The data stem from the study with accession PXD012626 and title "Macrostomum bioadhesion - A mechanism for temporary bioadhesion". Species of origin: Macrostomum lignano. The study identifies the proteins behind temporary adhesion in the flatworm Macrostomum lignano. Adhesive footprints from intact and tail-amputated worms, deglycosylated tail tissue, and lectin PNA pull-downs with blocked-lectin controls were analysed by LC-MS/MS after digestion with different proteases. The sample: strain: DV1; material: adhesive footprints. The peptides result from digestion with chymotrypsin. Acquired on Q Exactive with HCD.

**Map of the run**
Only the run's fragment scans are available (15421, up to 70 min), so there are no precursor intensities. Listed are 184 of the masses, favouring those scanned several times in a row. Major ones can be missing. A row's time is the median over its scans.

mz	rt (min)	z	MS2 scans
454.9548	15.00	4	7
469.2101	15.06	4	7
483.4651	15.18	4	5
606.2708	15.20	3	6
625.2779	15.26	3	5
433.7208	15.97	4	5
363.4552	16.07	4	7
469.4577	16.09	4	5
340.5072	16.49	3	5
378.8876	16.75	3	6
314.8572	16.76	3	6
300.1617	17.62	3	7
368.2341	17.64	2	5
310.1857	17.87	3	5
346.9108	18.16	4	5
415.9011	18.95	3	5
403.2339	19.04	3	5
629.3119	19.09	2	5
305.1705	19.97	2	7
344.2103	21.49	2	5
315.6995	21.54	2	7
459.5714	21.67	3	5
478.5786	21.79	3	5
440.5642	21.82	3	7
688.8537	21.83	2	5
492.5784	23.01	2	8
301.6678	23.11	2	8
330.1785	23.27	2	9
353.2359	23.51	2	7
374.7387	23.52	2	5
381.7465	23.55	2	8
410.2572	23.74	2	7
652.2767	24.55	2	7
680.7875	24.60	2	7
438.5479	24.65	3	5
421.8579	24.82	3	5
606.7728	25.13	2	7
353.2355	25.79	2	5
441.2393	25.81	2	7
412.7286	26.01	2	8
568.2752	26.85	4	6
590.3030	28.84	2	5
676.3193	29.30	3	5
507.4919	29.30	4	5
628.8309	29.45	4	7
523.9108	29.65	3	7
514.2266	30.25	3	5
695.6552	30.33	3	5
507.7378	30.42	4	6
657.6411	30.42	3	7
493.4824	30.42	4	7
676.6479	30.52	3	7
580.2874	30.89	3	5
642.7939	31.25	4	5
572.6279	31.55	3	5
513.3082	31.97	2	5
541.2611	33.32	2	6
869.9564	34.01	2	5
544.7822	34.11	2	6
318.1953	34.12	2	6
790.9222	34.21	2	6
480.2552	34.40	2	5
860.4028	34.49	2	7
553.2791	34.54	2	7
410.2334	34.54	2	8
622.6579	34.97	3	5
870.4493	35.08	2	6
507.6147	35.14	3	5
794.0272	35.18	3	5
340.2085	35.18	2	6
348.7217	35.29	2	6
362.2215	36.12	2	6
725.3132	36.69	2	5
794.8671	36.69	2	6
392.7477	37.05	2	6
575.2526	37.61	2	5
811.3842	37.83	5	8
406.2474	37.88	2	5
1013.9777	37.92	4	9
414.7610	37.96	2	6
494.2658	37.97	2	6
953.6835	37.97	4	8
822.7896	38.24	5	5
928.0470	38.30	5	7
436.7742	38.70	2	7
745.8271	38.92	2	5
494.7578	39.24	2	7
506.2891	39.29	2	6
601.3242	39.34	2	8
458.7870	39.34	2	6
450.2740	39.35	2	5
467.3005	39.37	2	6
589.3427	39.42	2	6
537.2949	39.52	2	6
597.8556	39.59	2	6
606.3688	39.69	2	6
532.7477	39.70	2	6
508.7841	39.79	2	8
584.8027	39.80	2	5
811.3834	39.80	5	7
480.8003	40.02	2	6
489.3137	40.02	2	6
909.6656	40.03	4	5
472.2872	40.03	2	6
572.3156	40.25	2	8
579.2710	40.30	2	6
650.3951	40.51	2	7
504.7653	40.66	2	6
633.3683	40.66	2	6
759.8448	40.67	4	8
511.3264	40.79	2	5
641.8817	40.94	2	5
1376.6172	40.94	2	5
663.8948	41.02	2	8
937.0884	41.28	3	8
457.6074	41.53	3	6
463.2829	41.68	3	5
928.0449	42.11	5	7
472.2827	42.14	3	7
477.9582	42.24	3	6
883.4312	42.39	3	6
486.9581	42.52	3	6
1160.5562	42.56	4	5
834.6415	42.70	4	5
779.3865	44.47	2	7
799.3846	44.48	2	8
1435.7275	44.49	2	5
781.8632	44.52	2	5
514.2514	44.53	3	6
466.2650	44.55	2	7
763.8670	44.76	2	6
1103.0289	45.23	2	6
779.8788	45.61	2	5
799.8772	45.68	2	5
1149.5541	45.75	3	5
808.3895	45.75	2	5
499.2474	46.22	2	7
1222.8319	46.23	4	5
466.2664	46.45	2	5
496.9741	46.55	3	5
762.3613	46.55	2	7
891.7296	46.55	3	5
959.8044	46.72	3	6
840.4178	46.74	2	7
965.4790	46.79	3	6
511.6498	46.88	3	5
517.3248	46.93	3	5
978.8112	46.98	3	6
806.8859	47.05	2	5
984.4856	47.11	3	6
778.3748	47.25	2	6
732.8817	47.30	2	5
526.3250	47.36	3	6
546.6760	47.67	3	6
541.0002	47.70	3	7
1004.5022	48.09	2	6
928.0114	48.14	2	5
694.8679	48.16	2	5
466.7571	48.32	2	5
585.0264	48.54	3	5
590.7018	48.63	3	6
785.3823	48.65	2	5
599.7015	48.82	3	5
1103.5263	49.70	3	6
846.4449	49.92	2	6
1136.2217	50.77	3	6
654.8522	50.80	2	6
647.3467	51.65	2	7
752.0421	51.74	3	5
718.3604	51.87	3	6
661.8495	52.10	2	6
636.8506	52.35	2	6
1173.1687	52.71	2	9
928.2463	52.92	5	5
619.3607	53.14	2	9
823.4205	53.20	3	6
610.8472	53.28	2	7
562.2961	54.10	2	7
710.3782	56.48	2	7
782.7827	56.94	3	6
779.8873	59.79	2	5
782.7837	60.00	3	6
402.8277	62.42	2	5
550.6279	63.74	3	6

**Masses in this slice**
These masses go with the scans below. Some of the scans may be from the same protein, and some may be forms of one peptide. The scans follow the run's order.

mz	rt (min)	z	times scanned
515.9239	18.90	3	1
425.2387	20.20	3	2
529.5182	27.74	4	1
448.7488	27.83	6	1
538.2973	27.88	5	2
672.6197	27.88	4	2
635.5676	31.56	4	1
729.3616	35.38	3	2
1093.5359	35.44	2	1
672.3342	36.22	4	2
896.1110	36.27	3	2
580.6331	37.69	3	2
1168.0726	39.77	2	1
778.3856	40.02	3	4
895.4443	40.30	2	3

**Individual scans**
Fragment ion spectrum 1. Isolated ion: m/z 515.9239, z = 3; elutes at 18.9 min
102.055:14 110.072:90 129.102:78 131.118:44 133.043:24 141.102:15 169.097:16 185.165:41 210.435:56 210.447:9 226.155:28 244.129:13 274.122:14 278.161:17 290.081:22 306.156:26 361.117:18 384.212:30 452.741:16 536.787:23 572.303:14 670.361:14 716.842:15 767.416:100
Matches: {"IC(+57.02)EAPAHPAAQRPQ": 0.99}
Labelled peaks:
ion	m/z
E immonium	102.055
H immonium	110.072
C(cam) immonium	133.043
int(AP-CO)	141.102
int(AP)	169.097
y2	244.129
b2	274.122
int(C(+57.02)E)	290.081
int(PAH)	306.156
int(C(+57.02)EA)	361.117
y7(2+)	384.212
y8(2+)	452.741
y10(2+)	536.787
y11(2+)	572.303
y6	670.361
y13(2+)	716.842
y7	767.416

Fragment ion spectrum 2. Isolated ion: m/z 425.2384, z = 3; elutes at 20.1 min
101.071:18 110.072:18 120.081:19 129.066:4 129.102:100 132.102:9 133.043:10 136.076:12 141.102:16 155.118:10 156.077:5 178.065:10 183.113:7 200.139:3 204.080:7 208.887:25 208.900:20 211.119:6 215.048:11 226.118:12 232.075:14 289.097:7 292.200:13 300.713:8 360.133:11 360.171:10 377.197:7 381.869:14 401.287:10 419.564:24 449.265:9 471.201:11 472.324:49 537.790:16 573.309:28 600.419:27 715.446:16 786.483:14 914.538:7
Matches: {"KAC(+57.02)QADKARLL": 0.99}
Labelled peaks:
ion	m/z
Q immonium	101.071
y1	132.102
C(cam) immonium	133.043
b2-NH3	183.113
b2	200.139
int(AC(+57.02)-CO)	204.080
int(AC(+57.02))	232.075
int(C(+57.02)Q)	289.097
y5-NH3(2+)	292.200
y5(2+)	300.713
int(AC(+57.02)Q)	360.133
b3	360.171
y3	401.287
precursor-NH3(3+)	419.564
y8-NH3(2+)	449.265
b4-NH3	471.201
y4	472.324
y9(2+)	537.790
y10(2+)	573.309
y5	600.419
y6	715.446
y7	786.483
y8	914.538

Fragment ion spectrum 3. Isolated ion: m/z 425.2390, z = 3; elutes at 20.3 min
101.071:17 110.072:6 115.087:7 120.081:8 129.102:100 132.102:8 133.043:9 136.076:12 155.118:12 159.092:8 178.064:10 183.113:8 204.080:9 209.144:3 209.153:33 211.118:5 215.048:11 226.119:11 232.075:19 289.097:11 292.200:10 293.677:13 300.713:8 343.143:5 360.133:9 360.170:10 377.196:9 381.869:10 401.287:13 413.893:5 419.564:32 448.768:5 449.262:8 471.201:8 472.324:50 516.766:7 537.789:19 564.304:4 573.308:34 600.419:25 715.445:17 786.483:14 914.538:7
The same precursor as scan 2 and at about the same time. Recurring here: that scan's y4, y5, y5(2+), y6, y7, y8, y9(2+) and y10(2+).
Matches: {"KAC(+57.02)QADKARLL": 0.99}
Labelled peaks:
ion	m/z
Q immonium	101.071
y1	132.102
C(cam) immonium	133.043
b2-NH3	183.113
int(AC(+57.02)-CO)	204.080
int(AC(+57.02))	232.075
int(C(+57.02)Q)	289.097
y5-NH3(2+)	292.200
y5(2+)	300.713
b3-NH3	343.143
int(AC(+57.02)Q)	360.133
b3	360.170
y3	401.287
precursor-NH3(3+)	419.564
y8-H2O(2+)	448.768
y8-NH3(2+)	449.262
b4-NH3	471.201
y4	472.324
y9(2+)	537.789
y10-H2O(2+)	564.304
y10(2+)	573.308
y5	600.419
y6	715.445
y7	786.483
y8	914.538

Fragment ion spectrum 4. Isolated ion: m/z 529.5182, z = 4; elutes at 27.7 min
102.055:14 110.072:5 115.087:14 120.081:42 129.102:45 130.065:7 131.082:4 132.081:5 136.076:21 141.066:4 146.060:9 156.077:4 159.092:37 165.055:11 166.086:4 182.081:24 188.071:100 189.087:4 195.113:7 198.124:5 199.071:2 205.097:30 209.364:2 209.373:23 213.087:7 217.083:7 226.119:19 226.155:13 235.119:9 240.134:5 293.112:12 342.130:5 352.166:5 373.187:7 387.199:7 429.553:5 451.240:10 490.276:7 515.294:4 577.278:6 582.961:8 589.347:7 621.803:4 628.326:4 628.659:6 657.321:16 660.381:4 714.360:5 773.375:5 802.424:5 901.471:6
Matches: {"RTEKEEKPDEAPKPQFW": 0.99}
Labelled peaks:
ion	m/z
E immonium	102.055
F immonium	120.081
W immonium	159.092
y1	205.097
int(PDE)	342.130
y2	352.166
int(PQF)	373.187
b3	387.199
b7(2+)	451.240
b4	515.294
y4	577.278
b10(2+)	621.803
b11(2+)	657.321
b6	773.375
y6	802.424
b7	901.471

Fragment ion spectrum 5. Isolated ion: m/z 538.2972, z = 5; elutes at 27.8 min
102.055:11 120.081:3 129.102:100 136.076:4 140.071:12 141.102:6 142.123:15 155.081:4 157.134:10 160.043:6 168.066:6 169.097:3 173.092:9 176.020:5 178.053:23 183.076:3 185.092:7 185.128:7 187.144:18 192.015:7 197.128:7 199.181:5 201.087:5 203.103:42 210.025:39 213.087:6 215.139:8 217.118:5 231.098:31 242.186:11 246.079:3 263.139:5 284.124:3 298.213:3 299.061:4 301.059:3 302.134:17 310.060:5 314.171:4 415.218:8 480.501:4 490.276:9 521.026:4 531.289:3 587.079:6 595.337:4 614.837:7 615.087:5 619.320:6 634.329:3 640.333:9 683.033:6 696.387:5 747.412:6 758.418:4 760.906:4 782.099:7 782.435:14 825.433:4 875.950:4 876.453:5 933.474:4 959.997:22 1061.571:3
Matches: {"ITEALIKPATEETTKKADKEARPF": 0.99}
Labelled peaks:
ion	m/z
E immonium	102.055
F immonium	120.081
a2	187.144
b2-H2O	197.128
b2	215.139
y2	263.139
int(TEA-H2O)	284.124
int(ALI)	298.213
int(TEA)	302.134
int(EAL)	314.171
b4	415.218
y4	490.276
y9(2+)	531.289
y10(2+)	595.337
y5	619.320
y17(3+)	640.333
y18(3+)	683.033
y12(2+)	696.387
y6	747.412
y20(3+)	758.418
y13(2+)	760.906
y21(3+)	782.099
y21(3+) 13C	782.435
y14(2+)	825.433
y15(2+)	875.950
y15(2+) 13C	876.453
y8	933.474
y17(2+)	959.997
y9	1061.571

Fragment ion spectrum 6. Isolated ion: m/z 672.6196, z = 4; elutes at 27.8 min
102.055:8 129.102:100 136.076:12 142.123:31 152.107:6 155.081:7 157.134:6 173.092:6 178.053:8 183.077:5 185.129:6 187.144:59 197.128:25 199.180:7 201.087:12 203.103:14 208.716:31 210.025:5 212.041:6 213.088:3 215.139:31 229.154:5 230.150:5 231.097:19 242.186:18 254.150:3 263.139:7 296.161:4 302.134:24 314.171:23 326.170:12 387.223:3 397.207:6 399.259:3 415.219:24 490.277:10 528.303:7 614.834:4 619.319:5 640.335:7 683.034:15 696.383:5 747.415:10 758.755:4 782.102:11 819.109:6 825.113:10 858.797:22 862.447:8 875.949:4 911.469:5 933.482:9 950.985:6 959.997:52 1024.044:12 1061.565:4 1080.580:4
Same neutral mass as scan 5, at another charge and at about the same time. Recurring here: scan 5's y8, y9, y12(2+), y15(2+), y17(2+), y17(3+), y18(3+) and y21(3+).
Matches: {"ITEALIKPATEETTKKADKEARPF": 0.99}
Labelled peaks:
ion	m/z
E immonium	102.055
int(AT-H2O)	155.081
int(AL-CO)	157.134
int(AT)	173.092
int(EA-H2O)	183.077
int(AL)	185.129
a2	187.144
b2-H2O	197.128
int(EA)	201.087
int(TT)	203.103
int(TE-H2O)	213.088
b2	215.139
int(TK)	230.150
int(TE)	231.097
int(IK)	242.186
y2	263.139
int(EAL-H2O)	296.161
int(TEA)	302.134
int(EAL)	314.171
b3-H2O	326.170
a4	387.223
b4-H2O	397.207
b4	415.219
y4	490.277
b5	528.303
y5	619.319
y17(3+)	640.335
y18(3+)	683.034
y12(2+)	696.383
y6	747.415
y21(3+)	782.102
y22(3+)	825.113
y23(3+)	858.797
y7	862.447
y15(2+)	875.949
y16(2+)	911.469
y8	933.482
y17-H2O(2+)	950.985
y17(2+)	959.997
y18(2+)	1024.044
y9	1061.565
y19(2+)	1080.580

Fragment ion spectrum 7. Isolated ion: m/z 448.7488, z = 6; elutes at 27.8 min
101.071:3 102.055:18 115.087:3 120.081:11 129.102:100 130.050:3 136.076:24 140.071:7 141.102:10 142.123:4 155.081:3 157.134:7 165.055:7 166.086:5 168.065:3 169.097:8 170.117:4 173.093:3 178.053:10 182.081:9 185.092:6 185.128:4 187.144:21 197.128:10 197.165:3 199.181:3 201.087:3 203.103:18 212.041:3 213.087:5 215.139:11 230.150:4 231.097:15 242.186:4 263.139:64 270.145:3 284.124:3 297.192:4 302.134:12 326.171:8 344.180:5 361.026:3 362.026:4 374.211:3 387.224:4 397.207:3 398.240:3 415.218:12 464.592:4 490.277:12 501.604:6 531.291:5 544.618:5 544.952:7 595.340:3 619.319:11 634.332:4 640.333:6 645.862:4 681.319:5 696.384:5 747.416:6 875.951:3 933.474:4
Same neutral mass as scan 6, at another charge and at about the same time. The peaks in common include scan 6's y2, y4, y5, y6, y8, y12(2+), y15(2+) and y17(3+).
Matches: {"ITEALIKPATEETTKKADKEARPF": 0.99}
Labelled peaks:
ion	m/z
E immonium	102.055
F immonium	120.081
y1	166.086
a2	187.144
b2-H2O	197.128
b2	215.139
y2	263.139
int(PAT)	270.145
int(TEA-H2O)	284.124
int(KPA)	297.192
int(TEA)	302.134
b3-H2O	326.171
b3	344.180
y6(2+)	374.211
a4	387.224
b4-H2O	397.207
int(KPAT)	398.240
b4	415.218
y12(3+)	464.592
y4	490.277
y9(2+)	531.291
y10(2+)	595.340
y5	619.319
y17(3+)	640.333
y11(2+)	645.862
y12(2+)	696.384
y6	747.416
y15(2+)	875.951
y8	933.474

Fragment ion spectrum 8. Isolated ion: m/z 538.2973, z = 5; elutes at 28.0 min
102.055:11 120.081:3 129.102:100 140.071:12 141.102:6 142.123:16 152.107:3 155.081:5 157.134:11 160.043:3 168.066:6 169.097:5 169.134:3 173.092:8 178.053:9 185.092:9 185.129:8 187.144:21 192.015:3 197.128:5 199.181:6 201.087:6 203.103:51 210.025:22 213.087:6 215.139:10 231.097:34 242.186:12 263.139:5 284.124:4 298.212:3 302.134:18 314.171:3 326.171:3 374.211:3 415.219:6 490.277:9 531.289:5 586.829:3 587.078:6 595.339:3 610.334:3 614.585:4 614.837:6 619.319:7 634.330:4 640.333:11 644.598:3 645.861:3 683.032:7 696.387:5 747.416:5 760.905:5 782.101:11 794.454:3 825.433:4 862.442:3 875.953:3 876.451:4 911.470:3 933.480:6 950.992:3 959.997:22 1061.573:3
Same precursor as scan 5 and at about the same time. The peaks in common include scan 5's y12(2+), y13(2+), y14(2+), y15(2+), y17(2+), y17(3+), y18(3+) and y21(3+).
Matches: {"ITEALIKPATEETTKKADKEARPF": 0.99}
Labelled peaks:
ion	m/z
E immonium	102.055
F immonium	120.081
a2	187.144
b2-H2O	197.128
b2	215.139
y2	263.139
int(TEA-H2O)	284.124
int(ALI)	298.212
int(TEA)	302.134
int(EAL)	314.171
b3-H2O	326.171
y6(2+)	374.211
b4	415.219
y4	490.277
y9(2+)	531.289
y10-NH3(2+)	586.829
y10(2+)	595.339
y5	619.319
y17(3+)	640.333
y11(2+)	645.861
y18(3+)	683.032
y12(2+)	696.387
y6	747.416
y13(2+)	760.905
y21(3+)	782.101
y14(2+)	825.433
y7	862.442
y15(2+)	875.953
y15(2+) 13C	876.451
y16(2+)	911.470
y8	933.480
y17-H2O(2+)	950.992
y17(2+)	959.997
y9	1061.573

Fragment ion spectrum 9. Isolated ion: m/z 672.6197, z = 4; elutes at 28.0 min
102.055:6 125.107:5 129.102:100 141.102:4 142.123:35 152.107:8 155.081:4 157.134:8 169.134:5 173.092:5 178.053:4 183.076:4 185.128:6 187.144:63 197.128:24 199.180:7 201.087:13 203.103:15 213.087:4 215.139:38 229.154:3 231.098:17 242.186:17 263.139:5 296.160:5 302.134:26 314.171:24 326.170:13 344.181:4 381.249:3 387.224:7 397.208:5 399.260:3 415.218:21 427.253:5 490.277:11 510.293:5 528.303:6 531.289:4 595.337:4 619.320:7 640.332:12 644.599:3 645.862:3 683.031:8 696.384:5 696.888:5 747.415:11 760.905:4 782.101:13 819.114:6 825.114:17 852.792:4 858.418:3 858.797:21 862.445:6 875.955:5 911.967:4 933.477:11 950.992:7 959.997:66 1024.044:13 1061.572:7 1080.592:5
The same neutral mass as scan 5, at another charge and at about the same time. Shared peaks include scan 5's y10(2+), y12(2+), y13(2+), y15(2+), y17(2+), y17(3+), y18(3+) and y21(3+).
Matches: {"ITEALIKPATEETTKKADKEARPF": 0.99}
Labelled peaks:
ion	m/z
E immonium	102.055
int(AT-H2O)	155.081
int(AL-CO)	157.134
int(AT)	173.092
int(EA-H2O)	183.076
int(AL)	185.128
a2	187.144
b2-H2O	197.128
int(EA)	201.087
int(TT)	203.103
int(TE-H2O)	213.087
b2	215.139
int(TE)	231.098
int(IK)	242.186
y2	263.139
int(EAL-H2O)	296.160
int(TEA)	302.134
int(EAL)	314.171
b3-H2O	326.170
b3	344.181
a4	387.224
b4-H2O	397.208
b4	415.218
int(EALI)	427.253
y4	490.277
b5-H2O	510.293
b5	528.303
y9(2+)	531.289
y10(2+)	595.337
y5	619.320
y17(3+)	640.332
y11(2+)	645.862
y18(3+)	683.031
y12(2+)	696.384
y12(2+) 13C	696.888
y6	747.415
y13(2+)	760.905
y21(3+)	782.101
y22(3+)	825.114
y23(3+)	858.797
y7	862.445
y15(2+)	875.955
y8	933.477
y17-H2O(2+)	950.992
y17(2+)	959.997
y18(2+)	1024.044
y9	1061.572
y19(2+)	1080.592

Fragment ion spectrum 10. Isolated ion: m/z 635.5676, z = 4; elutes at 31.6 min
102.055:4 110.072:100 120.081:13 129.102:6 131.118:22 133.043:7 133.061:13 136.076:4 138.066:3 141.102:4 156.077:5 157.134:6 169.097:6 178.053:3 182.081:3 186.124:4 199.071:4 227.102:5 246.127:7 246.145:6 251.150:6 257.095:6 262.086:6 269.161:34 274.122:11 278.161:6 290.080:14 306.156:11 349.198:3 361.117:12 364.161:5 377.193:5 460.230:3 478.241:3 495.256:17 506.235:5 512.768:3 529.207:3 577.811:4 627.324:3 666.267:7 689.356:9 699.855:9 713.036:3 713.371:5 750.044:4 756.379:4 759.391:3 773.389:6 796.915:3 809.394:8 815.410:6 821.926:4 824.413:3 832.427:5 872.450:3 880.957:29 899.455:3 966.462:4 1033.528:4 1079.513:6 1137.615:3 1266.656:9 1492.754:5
Against scan 1, the neutral mass is about 993.49 Da heavier. The peaks in common include scan 1's b2. Moved by the same mass, divided by the ion's charge: that scan's y7(2+) to 880.957 (y15(2+) here), y10(2+) to 1033.528 (y18(2+) here).
Matches: {"IC(+57.02)EAPAHPAAQRPQFQIEPEHL": 0.90}
Labelled peaks:
ion	m/z
E immonium	102.055
H immonium	110.072
F immonium	120.081
C(cam) immonium	133.043
int(AP-CO)	141.102
int(AP)	169.097
int(EP)	227.102
a2	246.127
y2-H2O	251.150
int(C(+57.02)E-CO)	262.086
y2	269.161
b2	274.122
int(C(+57.02)E)	290.080
int(PAH)	306.156
int(C(+57.02)EA)	361.117
int(PEH)	364.161
int(APAH)	377.193
y4	495.256
y18(3+)	689.356
y19(3+)	713.036
y19(3+) 13C	713.371
y13(2+)	796.915
y21(3+)	809.394
y14(2+)	832.427
y15-NH3(2+)	872.450
y15(2+)	880.957
y18(2+)	1033.528

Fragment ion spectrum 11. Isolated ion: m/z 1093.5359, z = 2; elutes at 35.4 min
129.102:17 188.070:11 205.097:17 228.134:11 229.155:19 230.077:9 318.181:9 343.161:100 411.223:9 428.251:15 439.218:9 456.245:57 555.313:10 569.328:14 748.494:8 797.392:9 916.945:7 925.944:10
Matches: {"INDLIVKSNQHDTDSTSLW": 0.90}
Labelled peaks:
ion	m/z
y1	205.097
b2	228.134
int(ND)	230.077
y2	318.181
b3	343.161
a4	428.251
b4-NH3	439.218
b4	456.245
b5	569.328
b14(2+)	797.392
b17-H2O(2+)	925.944

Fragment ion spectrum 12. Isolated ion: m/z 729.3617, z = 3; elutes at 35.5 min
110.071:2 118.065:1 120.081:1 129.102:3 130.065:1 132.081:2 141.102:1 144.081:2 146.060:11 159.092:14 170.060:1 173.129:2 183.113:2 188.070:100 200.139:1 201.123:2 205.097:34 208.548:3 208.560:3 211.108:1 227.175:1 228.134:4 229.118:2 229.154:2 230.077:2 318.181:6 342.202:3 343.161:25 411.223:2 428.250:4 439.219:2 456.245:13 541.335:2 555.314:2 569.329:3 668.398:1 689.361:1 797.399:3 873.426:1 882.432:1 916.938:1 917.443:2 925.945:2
Same neutral mass as scan 11, in a different charge state and at about the same time. The peaks in common include scan 11's b2, b3, b4, b5, b14(2+), y1 and y2.
Matches: {"INDLIVKSNQHDTDSTSLW": 0.99}
Labelled peaks:
ion	m/z
H immonium	110.071
W immonium	159.092
int(SL-CO)	173.129
int(SL-H2O)	183.113
a2	200.139
int(SL)	201.123
y1	205.097
b2-NH3	211.108
int(LI)	227.175
b2	228.134
int(DL)	229.118
int(ND)	230.077
y2	318.181
int(DLI)	342.202
b3	343.161
a4	428.250
b4-NH3	439.219
b4	456.245
a5	541.335
b5	569.329
b6	668.398
b12(2+)	689.361
b14(2+)	797.399
b16-H2O(2+)	882.432
b17-H2O(2+)	925.945

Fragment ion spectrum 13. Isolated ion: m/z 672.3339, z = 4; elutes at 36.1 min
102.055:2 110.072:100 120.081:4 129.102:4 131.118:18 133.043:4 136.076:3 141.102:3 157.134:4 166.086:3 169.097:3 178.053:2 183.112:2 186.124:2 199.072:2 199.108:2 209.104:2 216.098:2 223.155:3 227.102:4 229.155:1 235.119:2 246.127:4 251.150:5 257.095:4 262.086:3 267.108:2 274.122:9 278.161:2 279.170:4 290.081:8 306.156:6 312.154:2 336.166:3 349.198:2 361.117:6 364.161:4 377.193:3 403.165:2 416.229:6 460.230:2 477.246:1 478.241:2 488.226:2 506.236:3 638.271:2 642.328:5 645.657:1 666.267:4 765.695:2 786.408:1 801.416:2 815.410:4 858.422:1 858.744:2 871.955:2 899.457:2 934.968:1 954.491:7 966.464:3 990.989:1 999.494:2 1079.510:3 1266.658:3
Relative to scan 10, the neutral mass is about 147.07 Da heavier. Shared peaks include scan 10's b2. Moved by the same mass, divided by the ion's charge: scan 10's y2 to 416.229 (y3 here), y4 to 642.328 (y5 here), y15(2+) to 954.491 (y16(2+) here), y21(3+) to 858.422 (y22(3+) here).
Matches: {"IC(+57.02)EAPAHPAAQRPQFQIEPEHLF": 0.90}
Labelled peaks:
ion	m/z
E immonium	102.055
H immonium	110.072
F immonium	120.081
C(cam) immonium	133.043
int(AP-CO)	141.102
y1	166.086
int(AP)	169.097
int(EP-CO)	199.108
int(AH)	209.104
int(HL-CO)	223.155
int(EP)	227.102
int(HP)	235.119
a2	246.127
int(HL)	251.150
int(C(+57.02)E-CO)	262.086
int(EH)	267.108
b2	274.122
y2	279.170
int(C(+57.02)E)	290.081
int(PAH)	306.156
int(C(+57.02)EA)	361.117
int(PEH)	364.161
int(APAH)	377.193
b3	403.165
y3	416.229
int(PEHL)	477.246
y5	642.328
y22(3+)	858.422
y16(2+)	954.491

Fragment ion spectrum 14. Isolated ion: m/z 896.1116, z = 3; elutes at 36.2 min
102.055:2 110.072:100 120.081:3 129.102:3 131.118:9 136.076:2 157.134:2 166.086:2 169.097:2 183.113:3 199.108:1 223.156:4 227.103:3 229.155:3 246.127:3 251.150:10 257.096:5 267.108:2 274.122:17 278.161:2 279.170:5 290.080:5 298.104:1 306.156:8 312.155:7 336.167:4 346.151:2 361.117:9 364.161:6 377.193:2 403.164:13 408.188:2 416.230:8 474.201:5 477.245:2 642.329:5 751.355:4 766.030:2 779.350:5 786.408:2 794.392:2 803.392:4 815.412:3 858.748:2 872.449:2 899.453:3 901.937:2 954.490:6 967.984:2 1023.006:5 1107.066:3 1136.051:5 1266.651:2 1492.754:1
The same neutral mass as scan 13, at another charge and at about the same time. The peaks in common include scan 13's b2, b3, y1, y2, y3, y5 and y16(2+).
Matches: {"IC(+57.02)EAPAHPAAQRPQFQIEPEHLF": 0.90}
Labelled peaks:
ion	m/z
E immonium	102.055
H immonium	110.072
F immonium	120.081
y1	166.086
int(AP)	169.097
int(EP-CO)	199.108
int(HL-CO)	223.156
int(EP)	227.103
a2	246.127
int(HL)	251.150
int(EH)	267.108
b2	274.122
y2	279.170
int(C(+57.02)E)	290.080
int(PAH)	306.156
int(PEH-H2O)	346.151
int(C(+57.02)EA)	361.117
int(PEH)	364.161
int(APAH)	377.193
b3	403.164
y3	416.230
b4	474.201
int(PEHL)	477.245
y5	642.329
a7	751.355
b7	779.350
b16(2+)	901.937
y16(2+)	954.490
b18(2+)	1023.006
y19(2+)	1107.066
b20(2+)	1136.051

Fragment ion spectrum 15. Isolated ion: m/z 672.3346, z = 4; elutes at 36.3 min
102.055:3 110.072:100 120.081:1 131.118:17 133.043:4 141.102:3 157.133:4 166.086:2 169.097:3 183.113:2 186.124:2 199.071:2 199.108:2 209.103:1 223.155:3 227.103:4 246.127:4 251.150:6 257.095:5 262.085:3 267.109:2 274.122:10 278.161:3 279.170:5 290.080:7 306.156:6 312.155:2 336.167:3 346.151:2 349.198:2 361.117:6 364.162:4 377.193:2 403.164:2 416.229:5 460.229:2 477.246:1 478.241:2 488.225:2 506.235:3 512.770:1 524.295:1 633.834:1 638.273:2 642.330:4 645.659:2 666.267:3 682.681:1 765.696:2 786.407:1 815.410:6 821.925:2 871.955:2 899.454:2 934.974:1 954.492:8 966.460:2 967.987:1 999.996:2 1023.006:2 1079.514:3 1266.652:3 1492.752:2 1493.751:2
Same precursor as scan 13 and at about the same time. Shared peaks include scan 13's b2, b3, y1, y2, y3, y5 and y16(2+).
Matches: {"IC(+57.02)EAPAHPAAQRPQFQIEPEHLF": 0.90}
Labelled peaks:
ion	m/z
E immonium	102.055
H immonium	110.072
F immonium	120.081
C(cam) immonium	133.043
int(AP-CO)	141.102
y1	166.086
int(AP)	169.097
int(EP-CO)	199.108
int(AH)	209.103
int(HL-CO)	223.155
int(EP)	227.103
a2	246.127
int(HL)	251.150
int(C(+57.02)E-CO)	262.085
int(EH)	267.109
b2	274.122
y2	279.170
int(C(+57.02)E)	290.080
int(PAH)	306.156
int(PEH-H2O)	346.151
int(C(+57.02)EA)	361.117
int(PEH)	364.162
int(APAH)	377.193
b3	403.164
y3	416.229
int(PEHL)	477.246
int(PAAQR)	524.295
y5	642.330
y16(2+)	954.492
b18(2+)	1023.006

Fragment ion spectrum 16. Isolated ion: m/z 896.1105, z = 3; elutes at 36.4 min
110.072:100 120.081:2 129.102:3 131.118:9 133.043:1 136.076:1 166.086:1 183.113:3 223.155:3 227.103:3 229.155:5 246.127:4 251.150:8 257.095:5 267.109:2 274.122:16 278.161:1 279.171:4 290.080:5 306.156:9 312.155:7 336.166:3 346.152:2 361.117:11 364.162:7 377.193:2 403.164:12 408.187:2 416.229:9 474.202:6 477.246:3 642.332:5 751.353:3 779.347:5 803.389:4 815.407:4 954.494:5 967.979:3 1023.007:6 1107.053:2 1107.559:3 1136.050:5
Same neutral mass as scan 15, at another charge and at about the same time. Recurring here: that scan's b2, b3, b18(2+), y1, y2, y3, y5 and y16(2+).
Matches: {"IC(+57.02)EAPAHPAAQRPQFQIEPEHLF": 0.90}
Labelled peaks:
ion	m/z
H immonium	110.072
F immonium	120.081
C(cam) immonium	133.043
y1	166.086
int(HL-CO)	223.155
int(EP)	227.103
a2	246.127
int(HL)	251.150
int(EH)	267.109
b2	274.122
y2	279.171
int(C(+57.02)E)	290.080
int(PAH)	306.156
int(PEH-H2O)	346.152
int(C(+57.02)EA)	361.117
int(PEH)	364.162
int(APAH)	377.193
b3	403.164
y3	416.229
b4	474.202
int(PEHL)	477.246
y5	642.332
a7	751.353
b7	779.347
y16(2+)	954.494
b18(2+)	1023.007
y19(2+)	1107.053
y19(2+) 13C	1107.559
b20(2+)	1136.050

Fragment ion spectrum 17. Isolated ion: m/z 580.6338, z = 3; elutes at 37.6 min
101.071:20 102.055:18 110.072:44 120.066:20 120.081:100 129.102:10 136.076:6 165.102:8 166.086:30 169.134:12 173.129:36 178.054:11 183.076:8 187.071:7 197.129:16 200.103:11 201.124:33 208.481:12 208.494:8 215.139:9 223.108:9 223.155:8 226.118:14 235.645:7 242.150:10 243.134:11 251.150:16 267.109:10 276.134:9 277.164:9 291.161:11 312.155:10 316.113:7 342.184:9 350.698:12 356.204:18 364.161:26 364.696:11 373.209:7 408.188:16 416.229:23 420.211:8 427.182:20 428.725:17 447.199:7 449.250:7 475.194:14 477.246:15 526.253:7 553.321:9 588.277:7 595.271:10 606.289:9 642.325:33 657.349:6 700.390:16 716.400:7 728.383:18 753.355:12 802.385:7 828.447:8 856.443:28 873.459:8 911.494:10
Against scan 13, this peptide measures about 946.43 Da lighter. Recurring here: that scan's y1, y3 and y5.
Matches: {"AQRPQFQIEPEHLF": 0.99}
Labelled peaks:
ion	m/z
Q immonium	101.071
E immonium	102.055
H immonium	110.072
F immonium	120.081
y1	166.086
b2-NH3	183.076
b2	200.103
b5(2+)	291.161
b3	356.204
int(PEH)	364.161
b6(2+)	364.696
y3	416.229
b7-NH3(2+)	420.211
b7(2+)	428.725
int(PEHL)	477.246
y5	642.325
a6	700.390
b6	728.383
y6-H2O	753.355
a7	828.447
b7	856.443

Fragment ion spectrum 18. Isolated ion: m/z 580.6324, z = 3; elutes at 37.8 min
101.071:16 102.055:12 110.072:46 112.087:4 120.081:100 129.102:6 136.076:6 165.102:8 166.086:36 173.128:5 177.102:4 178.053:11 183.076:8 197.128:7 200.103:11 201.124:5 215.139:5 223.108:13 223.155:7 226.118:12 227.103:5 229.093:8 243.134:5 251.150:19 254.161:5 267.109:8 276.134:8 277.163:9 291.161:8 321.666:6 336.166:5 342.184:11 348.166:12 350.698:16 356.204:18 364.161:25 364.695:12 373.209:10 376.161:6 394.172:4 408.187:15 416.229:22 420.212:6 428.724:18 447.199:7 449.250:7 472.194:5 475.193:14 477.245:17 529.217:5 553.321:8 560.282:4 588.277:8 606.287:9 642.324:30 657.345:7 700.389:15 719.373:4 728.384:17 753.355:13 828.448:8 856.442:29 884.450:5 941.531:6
The same precursor as scan 17 and at about the same time. The peaks in common include that scan's b5(2+), b6, b6(2+), b7, b7(2+), y1, y3 and y5.
Matches: {"AQRPQFQIEPEHLF": 0.99}
Labelled peaks:
ion	m/z
Q immonium	101.071
E immonium	102.055
H immonium	110.072
R-NH3 immonium	112.087
F immonium	120.081
y1	166.086
b2-NH3	183.076
b2	200.103
int(IE-CO)	215.139
int(HL-CO)	223.155
int(PQ)	226.118
int(EP)	227.103
int(IE)	243.134
int(HL)	251.150
int(RP)	254.161
int(EH)	267.109
int(QF)	276.134
b5(2+)	291.161
y5(2+)	321.666
b3	356.204
int(PEH)	364.161
b6(2+)	364.695
y3	416.229
b7-NH3(2+)	420.212
b7(2+)	428.724
int(PEHL)	477.245
y5	642.324
a6	700.389
b6	728.384
y6-H2O	753.355
a7	828.448
b7	856.442
y7	884.450

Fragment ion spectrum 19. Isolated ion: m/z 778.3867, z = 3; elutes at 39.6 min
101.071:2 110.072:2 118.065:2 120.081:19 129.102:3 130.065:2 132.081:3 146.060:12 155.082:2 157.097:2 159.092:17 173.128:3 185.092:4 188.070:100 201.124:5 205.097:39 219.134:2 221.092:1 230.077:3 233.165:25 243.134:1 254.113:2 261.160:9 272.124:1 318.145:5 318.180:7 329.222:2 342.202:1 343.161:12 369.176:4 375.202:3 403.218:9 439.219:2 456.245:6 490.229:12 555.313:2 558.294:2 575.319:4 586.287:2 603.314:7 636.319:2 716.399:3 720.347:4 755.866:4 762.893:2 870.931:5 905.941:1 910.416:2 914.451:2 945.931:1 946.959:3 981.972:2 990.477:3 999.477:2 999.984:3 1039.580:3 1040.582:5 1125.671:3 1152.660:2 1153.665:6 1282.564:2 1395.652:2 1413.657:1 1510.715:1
Against scan 12, this peptide measures about 147.07 Da heavier. Shared peaks include scan 12's y1 and y2. Moved by the same mass, divided by the ion's charge: scan 12's b2 to 375.202 (b3 here), b3 to 490.229 (b4 here), b4 to 603.314 (b5 here), b5 to 716.399 (b6 here), b12(2+) to 762.893 (b13(2+) here).
Matches: {"FINDLIVKSNQHDTDSTSLW": 0.99}
Labelled peaks:
ion	m/z
Q immonium	101.071
H immonium	110.072
F immonium	120.081
W immonium	159.092
y1	205.097
a2	233.165
b2	261.160
y2	318.180
int(DLI)	342.202
int(IND)	343.161
b3	375.202
int(INDL)	456.245
b4	490.229
a5	575.319
b5-NH3	586.287
b5	603.314
b6	716.399
b13(2+)	762.893
b15(2+)	870.931
b16-NH3(2+)	905.941
b16(2+)	914.451
b18-H2O(2+)	999.477
b18-H2O(2+) 13C	999.984

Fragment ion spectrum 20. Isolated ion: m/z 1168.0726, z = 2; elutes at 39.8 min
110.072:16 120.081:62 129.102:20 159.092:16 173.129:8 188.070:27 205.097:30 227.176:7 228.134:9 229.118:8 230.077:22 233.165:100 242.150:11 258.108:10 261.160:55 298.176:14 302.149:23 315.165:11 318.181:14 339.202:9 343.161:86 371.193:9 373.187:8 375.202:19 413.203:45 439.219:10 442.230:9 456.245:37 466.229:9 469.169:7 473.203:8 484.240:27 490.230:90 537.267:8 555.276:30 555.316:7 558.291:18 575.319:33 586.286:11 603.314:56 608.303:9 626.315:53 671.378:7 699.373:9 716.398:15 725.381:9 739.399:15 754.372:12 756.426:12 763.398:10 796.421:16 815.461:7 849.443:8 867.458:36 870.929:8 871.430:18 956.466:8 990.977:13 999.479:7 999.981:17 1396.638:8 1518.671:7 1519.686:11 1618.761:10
Matches: {"FINDLIVKSNQHDTDSTSLW as its M+2 isotope": 0.85}
Labelled peaks:
ion	m/z
H immonium	110.072
F immonium	120.081
W immonium	159.092
y1	205.097
int(LI)	227.176
int(IN)	228.134
int(DL)	229.118
int(ND)	230.077
a2	233.165
b2	261.160
y2	318.181
int(IND)	343.161
b3	375.202
int(INDL)	456.245
int(HDTD)	469.169
b4-NH3	473.203
b4	490.230
a5	575.319
b5-NH3	586.286
b5	603.314
b6-NH3	699.373
b6	716.398
b7	815.461
b15(2+)	870.929
b15(2+) 13C	871.430
b17-NH3(2+)	956.466
b18-H2O(2+)	999.479
b18-NH3(2+)	999.981
y13	1518.671
y13 13C	1519.686

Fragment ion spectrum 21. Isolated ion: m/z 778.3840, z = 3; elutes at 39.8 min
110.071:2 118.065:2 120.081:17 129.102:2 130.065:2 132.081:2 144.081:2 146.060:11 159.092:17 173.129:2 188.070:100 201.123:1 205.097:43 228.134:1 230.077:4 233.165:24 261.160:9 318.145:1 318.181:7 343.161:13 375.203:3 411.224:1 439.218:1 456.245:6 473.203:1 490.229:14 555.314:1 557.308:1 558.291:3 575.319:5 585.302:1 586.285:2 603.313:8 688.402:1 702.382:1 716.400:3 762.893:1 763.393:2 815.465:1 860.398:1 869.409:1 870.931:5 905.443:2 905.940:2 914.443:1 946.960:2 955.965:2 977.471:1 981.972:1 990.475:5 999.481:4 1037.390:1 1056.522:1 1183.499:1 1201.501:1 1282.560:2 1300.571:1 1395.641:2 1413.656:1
Same precursor as scan 19 and at about the same time. Shared peaks include scan 19's b4, b5, b6, b13(2+), b15(2+), b16(2+), y1 and y2.
Matches: {"FINDLIVKSNQHDTDSTSLW": 0.99}
Labelled peaks:
ion	m/z
H immonium	110.071
F immonium	120.081
W immonium	159.092
int(SL-CO)	173.129
int(SL)	201.123
y1	205.097
int(IN)	228.134
int(ND)	230.077
a2	233.165
b2	261.160
y2	318.181
int(IND)	343.161
b3	375.203
int(INDL)	456.245
b4-NH3	473.203
b4	490.229
a5	575.319
b5-H2O	585.302
b5-NH3	586.285
b5	603.313
a6	688.402
b6	716.400
b13(2+)	762.893
b13(2+) 13C	763.393
b7	815.465
b15(2+)	870.931
b16-H2O(2+)	905.443
b16-NH3(2+)	905.940
b16(2+)	914.443
b17-H2O(2+)	955.965
b18-H2O(2+)	999.481
b19-NH3(2+)	1056.522

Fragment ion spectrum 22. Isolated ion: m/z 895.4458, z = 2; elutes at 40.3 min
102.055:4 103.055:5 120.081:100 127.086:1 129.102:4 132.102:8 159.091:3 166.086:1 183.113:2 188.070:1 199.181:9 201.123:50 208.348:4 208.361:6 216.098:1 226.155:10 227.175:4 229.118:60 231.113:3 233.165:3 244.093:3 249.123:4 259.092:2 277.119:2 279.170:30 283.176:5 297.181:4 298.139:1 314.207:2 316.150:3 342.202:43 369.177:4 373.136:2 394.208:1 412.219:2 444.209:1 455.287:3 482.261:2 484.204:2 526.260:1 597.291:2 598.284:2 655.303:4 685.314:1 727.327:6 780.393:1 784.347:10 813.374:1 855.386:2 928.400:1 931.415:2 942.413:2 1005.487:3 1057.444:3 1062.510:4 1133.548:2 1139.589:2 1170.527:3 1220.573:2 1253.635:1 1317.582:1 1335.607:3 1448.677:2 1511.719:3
Matches: {"DLIIDSAGPKENEEFL": 0.99}
Labelled peaks:
ion	m/z
E immonium	102.055
F immonium	120.081
y1	132.102
int(LI-CO)	199.181
a2	201.123
int(SAG)	216.098
int(PK)	226.155
int(LI)	227.175
b2	229.118
int(EN)	244.093
int(EF-CO)	249.123
int(EE)	259.092
int(EF)	277.119
y2	279.170
int(GPK)	283.176
int(IDS-H2O)	298.139
a3	314.207
int(IDS)	316.150
b3	342.202
int(ENE)	373.136
int(GPKE)	412.219
b4	455.287
int(PKENE)	598.284
int(PKENEE)	727.327
y8	1005.487
y9	1062.510
y10	1133.548
b11	1139.589
y11	1220.573
b12	1253.635
y12	1335.607
y13	1448.677
b14	1511.719

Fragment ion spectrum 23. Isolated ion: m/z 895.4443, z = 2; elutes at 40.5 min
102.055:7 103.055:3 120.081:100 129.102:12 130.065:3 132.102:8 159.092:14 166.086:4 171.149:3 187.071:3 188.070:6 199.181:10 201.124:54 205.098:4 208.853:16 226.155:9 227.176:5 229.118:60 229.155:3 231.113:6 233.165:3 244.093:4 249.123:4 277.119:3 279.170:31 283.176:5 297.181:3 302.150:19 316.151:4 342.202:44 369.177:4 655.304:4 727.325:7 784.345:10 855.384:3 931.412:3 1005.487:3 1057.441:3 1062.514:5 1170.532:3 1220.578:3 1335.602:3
The same precursor as scan 22 and at about the same time. The peaks in common include scan 22's b2, b3, y1, y2, y8, y9, y11 and y12.
Matches: {"DLIIDSAGPKENEEFL": 0.99}
Labelled peaks:
ion	m/z
E immonium	102.055
F immonium	120.081
y1	132.102
int(LI-CO)	199.181
a2	201.124
int(PK)	226.155
int(LI)	227.176
b2	229.118
int(EN)	244.093
int(EF-CO)	249.123
int(EF)	277.119
y2	279.170
int(GPK)	283.176
int(IDS)	316.151
b3	342.202
int(PKENEE)	727.325
y8	1005.487
y9	1062.514
y11	1220.578
y12	1335.602

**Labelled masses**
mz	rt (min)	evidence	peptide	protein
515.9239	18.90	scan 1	IC(+57.02)EAPAHPAAQRPQ	Ig-like domain-containing protein (A0A1I8I158)
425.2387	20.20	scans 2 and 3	KAC(+57.02)QADKARLL	Ig-like domain-containing protein (A0A1I8I158)
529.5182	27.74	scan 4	RTEKEEKPDEAPKPQFW	Ig-like domain-containing protein (A0A1I8I158)
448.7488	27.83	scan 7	ITEALIKPATEETTKKADKEARPF	Ig-like domain-containing protein (A0A1I8I158)
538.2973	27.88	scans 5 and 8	ITEALIKPATEETTKKADKEARPF	Ig-like domain-containing protein (A0A1I8I158)
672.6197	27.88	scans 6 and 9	ITEALIKPATEETTKKADKEARPF	Ig-like domain-containing protein (A0A1I8I158)
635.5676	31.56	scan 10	IC(+57.02)EAPAHPAAQRPQFQIEPEHL	Ig-like domain-containing protein (A0A1I8I158)
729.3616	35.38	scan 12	INDLIVKSNQHDTDSTSLW	Ig-like domain-containing protein (A0A1I8I158)
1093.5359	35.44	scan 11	INDLIVKSNQHDTDSTSLW	Ig-like domain-containing protein (A0A1I8I158)
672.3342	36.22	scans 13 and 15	IC(+57.02)EAPAHPAAQRPQFQIEPEHLF	Ig-like domain-containing protein (A0A1I8I158)
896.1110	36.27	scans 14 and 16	IC(+57.02)EAPAHPAAQRPQFQIEPEHLF	Ig-like domain-containing protein (A0A1I8I158)
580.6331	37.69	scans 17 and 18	AQRPQFQIEPEHLF	Ig-like domain-containing protein (A0A1I8I158)
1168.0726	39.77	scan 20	FINDLIVKSNQHDTDSTSLW as its M+2 isotope	Ig-like domain-containing protein (A0A1I8I158)
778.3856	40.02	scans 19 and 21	FINDLIVKSNQHDTDSTSLW	Ig-like domain-containing protein (A0A1I8I158)
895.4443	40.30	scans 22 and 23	DLIIDSAGPKENEEFL	a variant or close relative of Ig-like domain-containing protein (A0A1I8I158)

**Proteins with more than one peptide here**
- Scans 1, 2, 3, 4, 5, 6, 7, 8, 9, 10, 11, 12, 13, 14, 15, 16, 17, 18, 19, 20, 21, 22 and 23: 10 peptides of Ig-like domain-containing protein (A0A1I8I158) or of its close relatives.